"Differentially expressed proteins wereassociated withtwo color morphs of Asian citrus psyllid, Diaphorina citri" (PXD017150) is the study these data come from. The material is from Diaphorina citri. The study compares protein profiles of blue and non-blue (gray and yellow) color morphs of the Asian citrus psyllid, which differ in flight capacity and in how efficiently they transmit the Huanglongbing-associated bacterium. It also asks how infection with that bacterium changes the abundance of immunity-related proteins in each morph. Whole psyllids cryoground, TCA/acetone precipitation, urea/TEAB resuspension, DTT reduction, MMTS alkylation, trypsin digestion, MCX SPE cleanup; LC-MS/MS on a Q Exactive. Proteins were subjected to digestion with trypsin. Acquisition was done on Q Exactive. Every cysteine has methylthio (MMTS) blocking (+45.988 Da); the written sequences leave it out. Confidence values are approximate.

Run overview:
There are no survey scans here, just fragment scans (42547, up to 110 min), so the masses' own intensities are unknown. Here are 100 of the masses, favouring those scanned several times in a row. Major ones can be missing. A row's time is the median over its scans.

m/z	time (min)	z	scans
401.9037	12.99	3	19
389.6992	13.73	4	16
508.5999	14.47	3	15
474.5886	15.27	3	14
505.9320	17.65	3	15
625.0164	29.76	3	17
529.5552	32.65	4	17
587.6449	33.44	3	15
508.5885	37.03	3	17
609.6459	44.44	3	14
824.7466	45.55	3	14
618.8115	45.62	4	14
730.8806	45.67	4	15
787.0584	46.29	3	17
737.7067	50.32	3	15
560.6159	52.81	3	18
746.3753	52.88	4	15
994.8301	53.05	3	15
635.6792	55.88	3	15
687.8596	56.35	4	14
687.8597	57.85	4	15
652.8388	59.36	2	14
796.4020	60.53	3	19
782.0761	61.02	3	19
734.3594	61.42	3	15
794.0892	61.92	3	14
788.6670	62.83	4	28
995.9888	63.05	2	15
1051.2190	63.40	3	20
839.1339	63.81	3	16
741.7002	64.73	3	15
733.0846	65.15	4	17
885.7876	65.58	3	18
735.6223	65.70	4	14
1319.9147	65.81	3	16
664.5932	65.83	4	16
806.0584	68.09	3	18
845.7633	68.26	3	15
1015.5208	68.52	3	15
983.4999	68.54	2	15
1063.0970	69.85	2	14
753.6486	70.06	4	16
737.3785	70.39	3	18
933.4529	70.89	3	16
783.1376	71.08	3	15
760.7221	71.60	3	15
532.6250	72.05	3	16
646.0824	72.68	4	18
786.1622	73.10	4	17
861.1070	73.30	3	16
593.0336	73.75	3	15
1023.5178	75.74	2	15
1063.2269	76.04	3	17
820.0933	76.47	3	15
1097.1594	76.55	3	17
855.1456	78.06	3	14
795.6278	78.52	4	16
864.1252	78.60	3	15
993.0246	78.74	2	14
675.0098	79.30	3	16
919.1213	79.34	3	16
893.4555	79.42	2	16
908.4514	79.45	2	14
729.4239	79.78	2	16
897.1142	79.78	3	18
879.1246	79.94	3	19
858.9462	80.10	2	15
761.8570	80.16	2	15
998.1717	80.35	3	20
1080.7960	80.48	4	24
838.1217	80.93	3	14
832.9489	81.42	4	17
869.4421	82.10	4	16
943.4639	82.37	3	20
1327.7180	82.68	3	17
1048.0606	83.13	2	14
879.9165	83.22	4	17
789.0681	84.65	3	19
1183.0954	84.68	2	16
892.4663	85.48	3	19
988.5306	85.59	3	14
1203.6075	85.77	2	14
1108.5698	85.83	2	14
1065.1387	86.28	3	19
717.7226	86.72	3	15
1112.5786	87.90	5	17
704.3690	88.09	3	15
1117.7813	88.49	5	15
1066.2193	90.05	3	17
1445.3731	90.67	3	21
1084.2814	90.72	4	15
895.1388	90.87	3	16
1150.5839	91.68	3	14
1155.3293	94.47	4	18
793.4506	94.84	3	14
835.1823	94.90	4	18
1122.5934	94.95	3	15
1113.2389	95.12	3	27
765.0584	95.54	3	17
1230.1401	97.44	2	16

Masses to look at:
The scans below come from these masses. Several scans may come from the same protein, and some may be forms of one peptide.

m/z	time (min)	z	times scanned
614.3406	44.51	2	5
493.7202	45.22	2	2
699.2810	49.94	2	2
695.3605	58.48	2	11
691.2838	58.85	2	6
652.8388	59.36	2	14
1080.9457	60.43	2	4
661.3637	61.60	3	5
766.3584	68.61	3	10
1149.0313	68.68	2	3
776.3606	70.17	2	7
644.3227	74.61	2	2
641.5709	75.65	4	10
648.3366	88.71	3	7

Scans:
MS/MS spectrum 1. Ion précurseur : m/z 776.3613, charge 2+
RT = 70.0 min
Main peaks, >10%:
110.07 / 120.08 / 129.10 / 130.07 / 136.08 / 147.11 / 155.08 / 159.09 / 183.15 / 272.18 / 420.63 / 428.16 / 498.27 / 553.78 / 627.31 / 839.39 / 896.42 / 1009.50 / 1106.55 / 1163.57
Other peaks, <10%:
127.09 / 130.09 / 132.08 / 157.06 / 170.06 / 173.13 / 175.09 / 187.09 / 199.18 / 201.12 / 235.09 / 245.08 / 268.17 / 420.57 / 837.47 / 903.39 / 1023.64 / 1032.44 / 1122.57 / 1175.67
Sequence: N[Deamidated]SWGPIGPDEGFFK
Confidence: 85%
Other candidates: another sequence or form (15%)
Identified fragments:
* 120.08 = F immonium
* 127.09 = int GP-CO
* 129.10 = y1-H2O
* 130.09 = y1-NH3
* 147.11 = y1
* 155.08 = int GP
* 159.09 = W immonium
* 245.08 = int DE
* 268.17 = int GPI
* 428.16 = b4-H2O
* 498.27 = y4
* 553.78 = y10 2+
* 627.31 = y5
* 839.39 = y7
* 896.42 = y8
* 1009.50 = y9
* 1106.55 = y10
* 1163.57 = y11

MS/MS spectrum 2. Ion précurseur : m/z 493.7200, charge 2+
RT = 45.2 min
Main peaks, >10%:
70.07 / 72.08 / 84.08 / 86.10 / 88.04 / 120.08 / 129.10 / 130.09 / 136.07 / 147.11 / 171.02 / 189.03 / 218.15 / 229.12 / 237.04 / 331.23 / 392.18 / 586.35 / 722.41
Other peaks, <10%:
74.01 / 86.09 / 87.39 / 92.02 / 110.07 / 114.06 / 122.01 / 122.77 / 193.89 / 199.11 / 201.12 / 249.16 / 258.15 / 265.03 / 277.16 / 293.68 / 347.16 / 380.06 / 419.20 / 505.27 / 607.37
Sequence: DCDLYIAK
Confidence: 99%
Other candidates: none in contention
Identified fragments:
* 84.08 = K-NH3 immonium
* 86.10 = L/I immonium
* 88.04 = a1
* 129.10 = y1-H2O
* 130.09 = y1-NH3
* 136.07 = Y immonium
* 147.11 = y1
* 201.12 = y2-NH3
* 218.15 = y2
* 229.12 = int DL
* 237.04 = a2
* 249.16 = int LY-CO
* 265.03 = b2
* 277.16 = int LY
* 331.23 = y3
* 380.06 = b3
* 392.18 = int DLY
* 607.37 = y5
* 722.41 = y6

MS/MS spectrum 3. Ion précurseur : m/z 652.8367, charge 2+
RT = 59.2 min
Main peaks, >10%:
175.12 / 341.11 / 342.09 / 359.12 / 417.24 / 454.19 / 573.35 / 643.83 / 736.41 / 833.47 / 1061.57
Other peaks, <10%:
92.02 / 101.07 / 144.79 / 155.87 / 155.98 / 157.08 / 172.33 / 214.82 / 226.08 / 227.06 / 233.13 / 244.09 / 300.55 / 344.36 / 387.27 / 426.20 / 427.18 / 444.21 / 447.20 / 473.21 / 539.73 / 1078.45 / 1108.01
Sequence: QDDIPYWLVR
Confidence: 99%
Other candidates: none in contention
Identified fragments:
* 101.07 = a1
* 175.12 = y1
* 226.08 = b2-H2O
* 227.06 = b2-NH3
* 244.09 = b2
* 341.11 = b3-H2O
* 342.09 = b3-NH3
* 359.12 = b3
* 387.27 = y3
* 417.24 = y6 2+
* 447.20 = int PYW
* 454.19 = b4-H2O
* 573.35 = y4
* 643.83 = parent-H2O 2+
* 736.41 = y5
* 833.47 = y6
* 1061.57 = y8

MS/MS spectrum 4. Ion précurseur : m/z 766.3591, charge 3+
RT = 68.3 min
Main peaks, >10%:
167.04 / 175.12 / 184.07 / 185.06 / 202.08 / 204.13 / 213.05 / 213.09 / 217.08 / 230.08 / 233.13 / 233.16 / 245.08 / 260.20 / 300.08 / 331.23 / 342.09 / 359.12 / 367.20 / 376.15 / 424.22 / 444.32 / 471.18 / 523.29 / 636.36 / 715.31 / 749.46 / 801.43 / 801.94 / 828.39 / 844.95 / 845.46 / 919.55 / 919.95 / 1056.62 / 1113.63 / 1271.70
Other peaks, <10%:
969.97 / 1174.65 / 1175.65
Sequence: NDETCSPYDLGHAVLLVGYGK
Confidence: 99%
Other candidates: none in contention
Identified fragments:
* 202.08 = a2
* 204.13 = y2
* 213.05 = b2-NH3
* 217.08 = int DE-CO
* 230.08 = b2
* 245.08 = int DE
* 342.09 = b3-NH3
* 359.12 = b3
* 367.20 = y3
* 376.15 = int PYD
* 424.22 = y4
* 523.29 = y5
* 749.46 = y7
* 801.43 = y15 2+
* 844.95 = y16 2+
* 845.46 = y16 2+ isotope
* 919.55 = y9
* 969.97 = y18 2+
* 1056.62 = y10
* 1113.63 = y11

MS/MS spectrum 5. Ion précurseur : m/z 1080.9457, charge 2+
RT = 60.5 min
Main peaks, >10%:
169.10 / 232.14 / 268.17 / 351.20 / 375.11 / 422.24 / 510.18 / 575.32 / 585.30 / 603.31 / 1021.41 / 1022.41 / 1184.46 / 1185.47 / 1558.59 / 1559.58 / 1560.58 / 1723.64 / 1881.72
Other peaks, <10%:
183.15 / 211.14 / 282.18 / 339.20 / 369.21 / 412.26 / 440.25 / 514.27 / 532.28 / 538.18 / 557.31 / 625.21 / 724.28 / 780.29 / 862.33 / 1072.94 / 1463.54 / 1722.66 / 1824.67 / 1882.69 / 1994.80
Sequence: APLGTYPCQYPAEVDCEGR
Confidence: 99%
Other candidates: none in contention
Identified fragments:
* 169.10 = b2
* 232.14 = y2
* 268.17 = int PLG
* 282.18 = b3
* 339.20 = b4
* 369.21 = int PLGT
* 375.11 = int PCQ
* 412.26 = a5
* 422.24 = b5-H2O
* 440.25 = b5
* 510.18 = y4
* 538.18 = int YPCQ
* 575.32 = a6
* 585.30 = b6-H2O
* 603.31 = b6
* 625.21 = y5
* 724.28 = y6
* 1021.41 = y9
* 1022.41 = y9 isotope
* 1184.46 = y10
* 1185.47 = y10 isotope
* 1558.59 = y13

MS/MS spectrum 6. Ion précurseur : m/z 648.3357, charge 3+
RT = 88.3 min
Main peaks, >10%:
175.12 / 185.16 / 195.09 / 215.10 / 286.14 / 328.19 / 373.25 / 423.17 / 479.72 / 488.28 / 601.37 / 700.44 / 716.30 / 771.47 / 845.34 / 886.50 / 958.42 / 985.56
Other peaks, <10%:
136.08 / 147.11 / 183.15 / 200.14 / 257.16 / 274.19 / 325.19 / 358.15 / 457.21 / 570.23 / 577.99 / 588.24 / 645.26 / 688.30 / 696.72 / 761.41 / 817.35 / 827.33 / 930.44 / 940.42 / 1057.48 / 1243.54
Sequence: unknown

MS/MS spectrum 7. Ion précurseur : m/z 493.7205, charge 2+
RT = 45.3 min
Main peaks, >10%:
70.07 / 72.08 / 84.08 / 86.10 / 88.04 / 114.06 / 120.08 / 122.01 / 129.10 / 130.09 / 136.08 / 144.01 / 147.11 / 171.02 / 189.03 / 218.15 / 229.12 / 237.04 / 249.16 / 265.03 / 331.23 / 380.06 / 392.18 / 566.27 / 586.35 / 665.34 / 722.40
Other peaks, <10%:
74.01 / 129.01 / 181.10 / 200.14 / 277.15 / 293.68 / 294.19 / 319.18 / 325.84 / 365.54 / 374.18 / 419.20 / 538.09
The same precursor as scan 2 and at about the same time. Recurring here: that scan's b2, b3, y1, y2, y3 and y6.
Sequence: DCDLYIAK
Confidence: 98%
Other candidates: none in contention
Identified fragments:
* 84.08 = K-NH3 immonium
* 86.10 = L/I immonium
* 88.04 = a1
* 129.10 = y1-H2O
* 130.09 = y1-NH3
* 136.08 = Y immonium
* 147.11 = y1
* 200.14 = y2-H2O
* 218.15 = y2
* 229.12 = int DL
* 237.04 = a2
* 249.16 = int LY-CO
* 265.03 = b2
* 277.15 = int LY
* 331.23 = y3
* 380.06 = b3
* 392.18 = int DLY
* 722.40 = y6
Further peaks fit a co-eluting peptide: FRDFVLDPTIQK (3+, m/z 493.61): b3 419.20, b4 566.27, y5 586.35, b5 665.34

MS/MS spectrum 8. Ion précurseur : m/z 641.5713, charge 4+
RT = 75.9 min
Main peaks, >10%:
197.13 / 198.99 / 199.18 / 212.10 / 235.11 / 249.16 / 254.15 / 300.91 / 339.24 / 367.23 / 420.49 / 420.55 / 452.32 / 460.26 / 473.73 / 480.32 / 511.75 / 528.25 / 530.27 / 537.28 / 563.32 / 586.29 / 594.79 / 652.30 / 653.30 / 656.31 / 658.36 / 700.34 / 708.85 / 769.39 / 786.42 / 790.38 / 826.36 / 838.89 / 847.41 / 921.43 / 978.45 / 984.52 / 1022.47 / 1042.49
Sequence: no peptide assigned

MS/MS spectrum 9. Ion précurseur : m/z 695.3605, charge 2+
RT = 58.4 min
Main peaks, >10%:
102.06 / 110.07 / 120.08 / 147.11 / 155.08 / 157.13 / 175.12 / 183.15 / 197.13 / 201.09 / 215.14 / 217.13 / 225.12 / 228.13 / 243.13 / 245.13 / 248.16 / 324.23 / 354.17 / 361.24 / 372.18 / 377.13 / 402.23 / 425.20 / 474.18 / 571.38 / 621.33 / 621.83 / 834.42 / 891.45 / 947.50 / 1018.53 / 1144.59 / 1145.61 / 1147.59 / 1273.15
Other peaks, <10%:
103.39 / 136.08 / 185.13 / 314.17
Sequence: ELEAICNPIITK
Confidence: 99%
Other candidates: none in contention
Identified fragments:
* 102.06 = a1
* 147.11 = y1
* 157.13 = int AI-CO
* 185.13 = int AI
* 201.09 = int EA
* 215.14 = a2
* 225.12 = b2-H2O
* 243.13 = b2
* 248.16 = y2
* 314.17 = int LEA
* 324.23 = int PII
* 354.17 = b3-H2O
* 361.24 = y3
* 372.18 = b3
* 377.13 = int ICN
* 425.20 = b4-H2O
* 474.18 = int ICNP
* 571.38 = y5
* 621.83 = y11-H2O 2+
* 834.42 = y7
* 947.50 = y8
* 1018.53 = y9
* 1147.59 = y10

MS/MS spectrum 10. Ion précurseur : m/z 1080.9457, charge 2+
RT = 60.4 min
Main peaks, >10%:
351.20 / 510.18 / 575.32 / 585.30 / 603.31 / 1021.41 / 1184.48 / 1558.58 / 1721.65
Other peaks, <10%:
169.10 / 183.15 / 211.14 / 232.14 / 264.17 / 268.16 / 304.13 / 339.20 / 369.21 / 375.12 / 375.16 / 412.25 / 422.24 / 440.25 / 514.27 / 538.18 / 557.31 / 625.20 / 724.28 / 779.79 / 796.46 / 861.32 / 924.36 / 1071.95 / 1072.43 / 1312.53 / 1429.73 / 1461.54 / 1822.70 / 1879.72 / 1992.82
The same precursor as scan 5 and at about the same time. Shared peaks include that scan's b6, y2, y4, y5, y6, y9, y10 and y13.
Sequence: APLGTYPCQYPAEVDCEGR
Confidence: 99%
Other candidates: none in contention
Identified fragments:
* 169.10 = b2
* 183.15 = int PL-CO
* 211.14 = int PL
* 232.14 = y2
* 264.17 = b3-H2O
* 268.16 = int PLG
* 339.20 = b4
* 369.21 = int PLGT
* 375.12 = int PCQ
* 412.25 = a5
* 422.24 = b5-H2O
* 440.25 = b5
* 510.18 = y4
* 538.18 = int YPCQ
* 575.32 = a6
* 585.30 = b6-H2O
* 603.31 = b6
* 625.20 = y5
* 724.28 = y6
* 779.79 = y13 2+
* 861.32 = y14 2+
* 924.36 = y8
* 1021.41 = y9
* 1071.95 = parent-H2O 2+
* 1072.43 = parent-NH3 2+
* 1184.48 = y10
* 1312.53 = y11
* 1461.54 = y12
* 1558.58 = y13
* 1721.65 = y14
* 1822.70 = y15
* 1879.72 = y16
* 1992.82 = y17

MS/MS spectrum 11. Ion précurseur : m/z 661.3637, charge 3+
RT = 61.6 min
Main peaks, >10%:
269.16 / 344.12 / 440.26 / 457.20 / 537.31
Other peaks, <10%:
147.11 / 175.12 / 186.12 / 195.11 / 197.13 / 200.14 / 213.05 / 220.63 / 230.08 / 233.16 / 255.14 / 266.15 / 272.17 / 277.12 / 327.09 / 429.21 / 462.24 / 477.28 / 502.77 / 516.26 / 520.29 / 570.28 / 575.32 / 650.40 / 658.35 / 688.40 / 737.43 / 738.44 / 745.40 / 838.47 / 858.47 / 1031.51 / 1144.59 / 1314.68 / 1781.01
Sequence: DNNLLGKFELTSIPPAPR
Confidence: 99%
Other candidates: none in contention
Identified fragments:
* 175.12 = y1
* 186.12 = int GK
* 195.11 = int PP
* 213.05 = b2-NH3
* 220.63 = y4 2+
* 230.08 = b2
* 255.14 = y2-NH3
* 266.15 = int PPA
* 269.16 = y5 2+
* 272.17 = y2
* 327.09 = b3-NH3
* 344.12 = b3
* 429.21 = a4
* 440.26 = y4
* 457.20 = b4
* 462.24 = int GKFE
* 516.26 = b9 2+
* 520.29 = y5-NH3
* 537.31 = y5
* 570.28 = b5
* 650.40 = y6
* 737.43 = y7
* 838.47 = y8
* 1031.51 = b9
* 1314.68 = b12-H2O

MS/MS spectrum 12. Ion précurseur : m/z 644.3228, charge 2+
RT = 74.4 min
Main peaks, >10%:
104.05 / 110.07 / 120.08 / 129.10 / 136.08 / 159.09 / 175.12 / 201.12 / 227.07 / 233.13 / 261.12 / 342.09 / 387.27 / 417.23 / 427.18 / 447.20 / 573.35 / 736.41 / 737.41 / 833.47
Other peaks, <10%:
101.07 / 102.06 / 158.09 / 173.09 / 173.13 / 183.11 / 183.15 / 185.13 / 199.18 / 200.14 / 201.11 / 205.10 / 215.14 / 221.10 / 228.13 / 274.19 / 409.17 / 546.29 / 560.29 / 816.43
Compared with scan 3, the neutral mass is about 17.03 Da lighter. The peaks in common include that scan's y1, y3, y4, y5, y6 and y6 2+. Moved by the same mass: that scan's b2 to 227.07, b3 to 342.09.
Sequence: [Gln->pyro-Glu]-QDDIPYWLVR
Confidence: 99%
Other candidates: none in contention
Identified fragments:
* 101.07 = Q immonium
* 136.08 = Y immonium
* 158.09 = y1-NH3
* 159.09 = W immonium
* 175.12 = y1
* 227.07 = b2
* 233.13 = int PY-CO
* 261.12 = int PY
* 274.19 = y2
* 342.09 = b3
* 387.27 = y3
* 417.23 = y6 2+
* 447.20 = int PYW
* 573.35 = y4
* 736.41 = y5
* 816.43 = y6-NH3
* 833.47 = y6

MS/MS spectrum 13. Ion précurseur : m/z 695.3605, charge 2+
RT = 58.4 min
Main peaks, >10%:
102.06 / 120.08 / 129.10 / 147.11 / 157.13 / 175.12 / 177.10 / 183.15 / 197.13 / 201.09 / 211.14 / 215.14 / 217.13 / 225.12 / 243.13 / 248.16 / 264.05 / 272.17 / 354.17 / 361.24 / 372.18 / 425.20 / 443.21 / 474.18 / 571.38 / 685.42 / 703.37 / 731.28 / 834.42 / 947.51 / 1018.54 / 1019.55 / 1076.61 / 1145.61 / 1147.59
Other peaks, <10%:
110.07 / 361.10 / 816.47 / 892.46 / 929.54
The same precursor as scan 9 and at about the same time. Recurring here: scan 9's y1, y2, y3, y5, y7, y8, y9 and y10.
Sequence: ELEAICNPIITK
Confidence: 99%
Other candidates: none in contention
Identified fragments:
* 102.06 = a1
* 129.10 = y1-H2O
* 147.11 = y1
* 183.15 = int PI-CO
* 201.09 = int EA
* 211.14 = int PI
* 215.14 = a2
* 225.12 = b2-H2O
* 243.13 = b2
* 248.16 = y2
* 264.05 = int CN
* 354.17 = b3-H2O
* 361.10 = int CNP
* 361.24 = y3
* 372.18 = b3
* 425.20 = b4-H2O
* 443.21 = b4
* 474.18 = int ICNP
* 571.38 = y5
* 685.42 = y6
* 834.42 = y7
* 947.51 = y8
* 1018.54 = y9
* 1019.55 = y9 isotope
* 1147.59 = y10
Further peaks fit a co-eluting peptide: DKQDEDIAGFDEDQVFLLSESKPR (4+, m/z 696.09): y1 175.12, y2 272.17, y6 703.37, b6 731.28, y8 929.54, y9 1076.61

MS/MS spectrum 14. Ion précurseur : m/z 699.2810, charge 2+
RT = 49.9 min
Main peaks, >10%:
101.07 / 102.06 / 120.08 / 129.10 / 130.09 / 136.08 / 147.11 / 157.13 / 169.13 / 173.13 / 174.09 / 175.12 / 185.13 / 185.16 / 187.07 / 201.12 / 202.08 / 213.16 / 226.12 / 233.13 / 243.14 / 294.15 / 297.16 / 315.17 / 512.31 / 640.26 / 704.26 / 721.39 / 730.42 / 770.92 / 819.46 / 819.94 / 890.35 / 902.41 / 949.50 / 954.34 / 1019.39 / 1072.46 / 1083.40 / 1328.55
Sequence: NSLESYCFNM[Oxidation]K
Confidence: 99%
Other candidates: none in contention
Identified fragments:
* 102.06 = E immonium
* 120.08 = F immonium
* 129.10 = y1-H2O
* 130.09 = y1-NH3
* 136.08 = Y immonium
* 147.11 = y1
* 174.09 = a2
* 202.08 = b2
* 294.15 = y2
* 297.16 = b3-H2O
* 315.17 = b3
* 704.26 = y5
* 890.35 = y7-CH4SO
* 954.34 = y7
* 1019.39 = y8-CH4SO
* 1083.40 = y8

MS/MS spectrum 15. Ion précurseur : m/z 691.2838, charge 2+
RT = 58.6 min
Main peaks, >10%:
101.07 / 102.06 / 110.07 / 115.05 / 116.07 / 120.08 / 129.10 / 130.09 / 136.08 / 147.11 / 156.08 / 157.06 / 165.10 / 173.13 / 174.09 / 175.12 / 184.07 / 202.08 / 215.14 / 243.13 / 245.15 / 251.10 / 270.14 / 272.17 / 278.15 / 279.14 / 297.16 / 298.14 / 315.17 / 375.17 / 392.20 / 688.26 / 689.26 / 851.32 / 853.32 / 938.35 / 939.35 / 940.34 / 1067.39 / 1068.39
Against scan 14, the neutral mass is about 15.99 Da lighter. The peaks in common include that scan's b2, b3 and y1. Shifted by that mass: scan 14's y2 to 278.15, y5 to 688.26, y7 to 938.35, y8 to 1067.39.
Sequence: NSLESYCFNMK
Confidence: 99%
Other candidates: none in contention
Identified fragments:
* 102.06 = E immonium
* 120.08 = F immonium
* 129.10 = y1-H2O
* 130.09 = y1-NH3
* 136.08 = Y immonium
* 147.11 = y1
* 174.09 = a2
* 184.07 = b2-H2O
* 202.08 = b2
* 215.14 = int LE-CO
* 243.13 = int LE
* 251.10 = int SY
* 278.15 = y2
* 297.16 = b3-H2O
* 298.14 = b3-NH3
* 315.17 = b3
* 375.17 = y3-NH3
* 392.20 = y3
* 688.26 = y5
* 851.32 = y6
* 938.35 = y7
* 939.35 = y7 isotope
* 1067.39 = y8
* 1068.39 = y8 isotope

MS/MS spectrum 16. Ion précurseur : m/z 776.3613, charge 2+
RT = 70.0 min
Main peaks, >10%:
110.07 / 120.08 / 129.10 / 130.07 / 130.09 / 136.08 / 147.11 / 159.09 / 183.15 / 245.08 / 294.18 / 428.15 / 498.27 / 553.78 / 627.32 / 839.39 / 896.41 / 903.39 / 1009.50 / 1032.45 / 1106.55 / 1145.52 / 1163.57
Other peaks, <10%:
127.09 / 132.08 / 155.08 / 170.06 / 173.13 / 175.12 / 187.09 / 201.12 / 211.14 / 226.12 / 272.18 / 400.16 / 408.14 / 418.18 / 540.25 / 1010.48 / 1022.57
The same precursor as scan 1 and at about the same time. Shared peaks include that scan's y4, y5, y7, y8, y9, y10, y10 2+ and y11.
Sequence: N[Deamidated]SWGPIGPDEGFFK
Confidence: 95%
Other candidates: none in contention
Identified fragments:
* 120.08 = F immonium
* 127.09 = int GP-CO
* 129.10 = y1-H2O
* 130.09 = y1-NH3
* 147.11 = y1
* 155.08 = int GP
* 159.09 = W immonium
* 183.15 = int PI-CO
* 211.14 = int PI
* 245.08 = int DE
* 294.18 = y2
* 428.15 = b4-H2O
* 498.27 = y4
* 553.78 = y10 2+
* 627.32 = y5
* 839.39 = y7
* 896.41 = y8
* 1009.50 = y9
* 1106.55 = y10
* 1163.57 = y11

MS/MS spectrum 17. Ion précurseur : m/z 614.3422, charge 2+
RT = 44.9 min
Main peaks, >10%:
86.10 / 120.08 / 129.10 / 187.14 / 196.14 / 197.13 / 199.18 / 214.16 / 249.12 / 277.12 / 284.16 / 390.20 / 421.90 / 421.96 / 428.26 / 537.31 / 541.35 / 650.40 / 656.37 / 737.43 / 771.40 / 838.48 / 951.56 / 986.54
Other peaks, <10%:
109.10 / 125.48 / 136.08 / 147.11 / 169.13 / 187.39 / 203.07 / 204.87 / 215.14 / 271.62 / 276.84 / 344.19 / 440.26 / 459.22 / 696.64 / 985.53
Compared with scan 11, the neutral mass is about 754.40 Da lighter. Shared peaks include that scan's y4, y5, y6, y7 and y8. Shifted by that mass: scan 11's b9 to 277.12 (b2 here).
Sequence: FELTSIPPAPR
Confidence: 99%
Other candidates: none in contention
Identified fragments:
* 86.10 = L/I immonium
* 120.08 = F immonium
* 187.14 = int LT-CO
* 197.13 = int LT-H2O
* 215.14 = int LT
* 249.12 = a2
* 277.12 = b2
* 390.20 = b3
* 440.26 = y4
* 537.31 = y5
* 650.40 = y6
* 737.43 = y7
* 838.48 = y8
* 951.56 = y9

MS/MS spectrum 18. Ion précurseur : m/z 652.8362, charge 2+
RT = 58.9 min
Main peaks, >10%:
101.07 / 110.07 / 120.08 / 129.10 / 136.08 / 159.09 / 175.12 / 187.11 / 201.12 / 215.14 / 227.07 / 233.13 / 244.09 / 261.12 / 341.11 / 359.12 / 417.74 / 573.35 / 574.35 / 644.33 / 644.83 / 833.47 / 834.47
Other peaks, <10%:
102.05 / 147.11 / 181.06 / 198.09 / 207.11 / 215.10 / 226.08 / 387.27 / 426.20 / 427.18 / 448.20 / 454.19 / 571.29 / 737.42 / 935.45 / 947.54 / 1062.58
The same precursor as scan 3 and at about the same time. Shared peaks include scan 3's b2, b3, y1, y3, y4 and y6.
Sequence: QDDIPYWLVR
Confidence: 99%
Other candidates: none in contention
Identified fragments:
* 101.07 = a1
* 136.08 = Y immonium
* 159.09 = W immonium
* 175.12 = y1
* 226.08 = b2-H2O
* 227.07 = b2-NH3
* 233.13 = int PY-CO
* 244.09 = b2
* 261.12 = int PY
* 341.11 = b3-H2O
* 359.12 = b3
* 387.27 = y3
* 454.19 = b4-H2O
* 573.35 = y4
* 833.47 = y6

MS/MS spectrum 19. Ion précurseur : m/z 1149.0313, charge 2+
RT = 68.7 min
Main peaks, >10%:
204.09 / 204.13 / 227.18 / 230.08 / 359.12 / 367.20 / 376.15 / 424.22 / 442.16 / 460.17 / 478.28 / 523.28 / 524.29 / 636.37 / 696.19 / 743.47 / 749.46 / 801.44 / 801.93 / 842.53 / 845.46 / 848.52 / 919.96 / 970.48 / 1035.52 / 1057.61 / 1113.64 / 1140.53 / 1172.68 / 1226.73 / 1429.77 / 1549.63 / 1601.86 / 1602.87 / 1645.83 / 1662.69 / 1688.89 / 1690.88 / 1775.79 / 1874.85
Same neutral mass as scan 4, in a different charge state and at about the same time. Recurring here: scan 4's b3, y2, y3, y4, y5, y7, y11 and y15 2+.
Sequence: NDETCSPYDLGHAVLLVGYGK
Confidence: 99%
Other candidates: none in contention
Identified fragments:
* 204.13 = y2
* 227.18 = int LL
* 230.08 = b2
* 359.12 = b3
* 367.20 = y3
* 376.15 = int PYD
* 424.22 = y4
* 442.16 = b4-H2O
* 460.17 = b4
* 523.28 = y5
* 636.37 = y6
* 696.19 = b6
* 749.46 = y7
* 801.44 = y15 2+
* 848.52 = y8
* 1113.64 = y11
* 1140.53 = parent-NH3 2+
* 1226.73 = y12
* 1601.86 = y15
* 1602.87 = y15 isotope
* 1688.89 = y16

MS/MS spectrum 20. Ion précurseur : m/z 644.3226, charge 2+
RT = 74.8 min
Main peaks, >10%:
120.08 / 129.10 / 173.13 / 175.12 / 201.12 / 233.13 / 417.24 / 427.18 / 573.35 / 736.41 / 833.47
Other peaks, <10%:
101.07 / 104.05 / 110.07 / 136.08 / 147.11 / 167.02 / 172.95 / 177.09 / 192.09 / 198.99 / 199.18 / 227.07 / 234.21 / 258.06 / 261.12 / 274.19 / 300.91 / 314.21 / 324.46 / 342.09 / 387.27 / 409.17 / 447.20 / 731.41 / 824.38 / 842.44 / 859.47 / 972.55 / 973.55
The same precursor as scan 12 and at about the same time. The peaks in common include scan 12's b3, y1, y2, y3, y4, y5, y6 and y6 2+.
Sequence: [Gln->pyro-Glu]-QDDIPYWLVR
Confidence: 99%
Other candidates: none in contention
Identified fragments:
* 101.07 = Q immonium
* 136.08 = Y immonium
* 175.12 = y1
* 227.07 = b2
* 233.13 = int PY-CO
* 261.12 = int PY
* 274.19 = y2
* 342.09 = b3
* 387.27 = y3
* 417.24 = y6 2+
* 447.20 = int PYW
* 573.35 = y4
* 736.41 = y5
* 833.47 = y6

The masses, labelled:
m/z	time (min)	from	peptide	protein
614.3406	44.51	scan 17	FELTSIPPAPR	Heat shock 70 kDa protein cognate 4 (A0A3Q0JJZ7)
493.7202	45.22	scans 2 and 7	DCDLYIAK	Uncharacterized protein LOC103523114 (A0A1S3DSK2)
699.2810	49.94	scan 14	NSLESYCFNM[Oxidation]K	Heat shock 70 kDa protein cognate 4 (A0A3Q0JJZ7)
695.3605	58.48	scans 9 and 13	ELEAICNPIITK	Heat shock 70 kDa protein cognate 4 (A0A3Q0JJZ7)
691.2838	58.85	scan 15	NSLESYCFNMK	Heat shock 70 kDa protein cognate 4 (A0A3Q0JJZ7)
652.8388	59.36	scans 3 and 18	QDDIPYWLVR	Cathepsin F-like (A0A1S3DM20)
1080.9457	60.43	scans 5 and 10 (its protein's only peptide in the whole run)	APLGTYPCQYPAEVDCEGR	Protein obstructor-E (A0A3Q0J6E6) (rests on one peptide)
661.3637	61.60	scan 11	DNNLLGKFELTSIPPAPR	Heat shock 70 kDa protein cognate 4 (A0A3Q0JJZ7)
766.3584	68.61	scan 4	NDETCSPYDLGHAVLLVGYGK	Cathepsin F-like (A0A1S3DM20)
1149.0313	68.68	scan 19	NDETCSPYDLGHAVLLVGYGK	Cathepsin F-like (A0A1S3DM20)
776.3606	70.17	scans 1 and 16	N[Deamidated]SWGPIGPDEGFFK	Cathepsin F-like (A0A1S3DM20)
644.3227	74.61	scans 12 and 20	[Gln->pyro-Glu]-QDDIPYWLVR	Cathepsin F-like (A0A1S3DM20)
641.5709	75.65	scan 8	not assigned	-
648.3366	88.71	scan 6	not assigned	-

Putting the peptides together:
- Scans 1, 3, 4, 12, 16, 18, 19 and 20: 3 peptides of Cathepsin F-like (LOC103521262, A0A1S3DM20). These scans cover residues 303-347 of its 369 residues.
- Scans 9, 11, 13, 14, 15 and 17: 4 peptides of Heat shock 70 kDa protein cognate 4 (LOC103523236, A0A3Q0JJZ7). These scans cover residues 271-288, 359-369 and 417-428 of its 466 residues.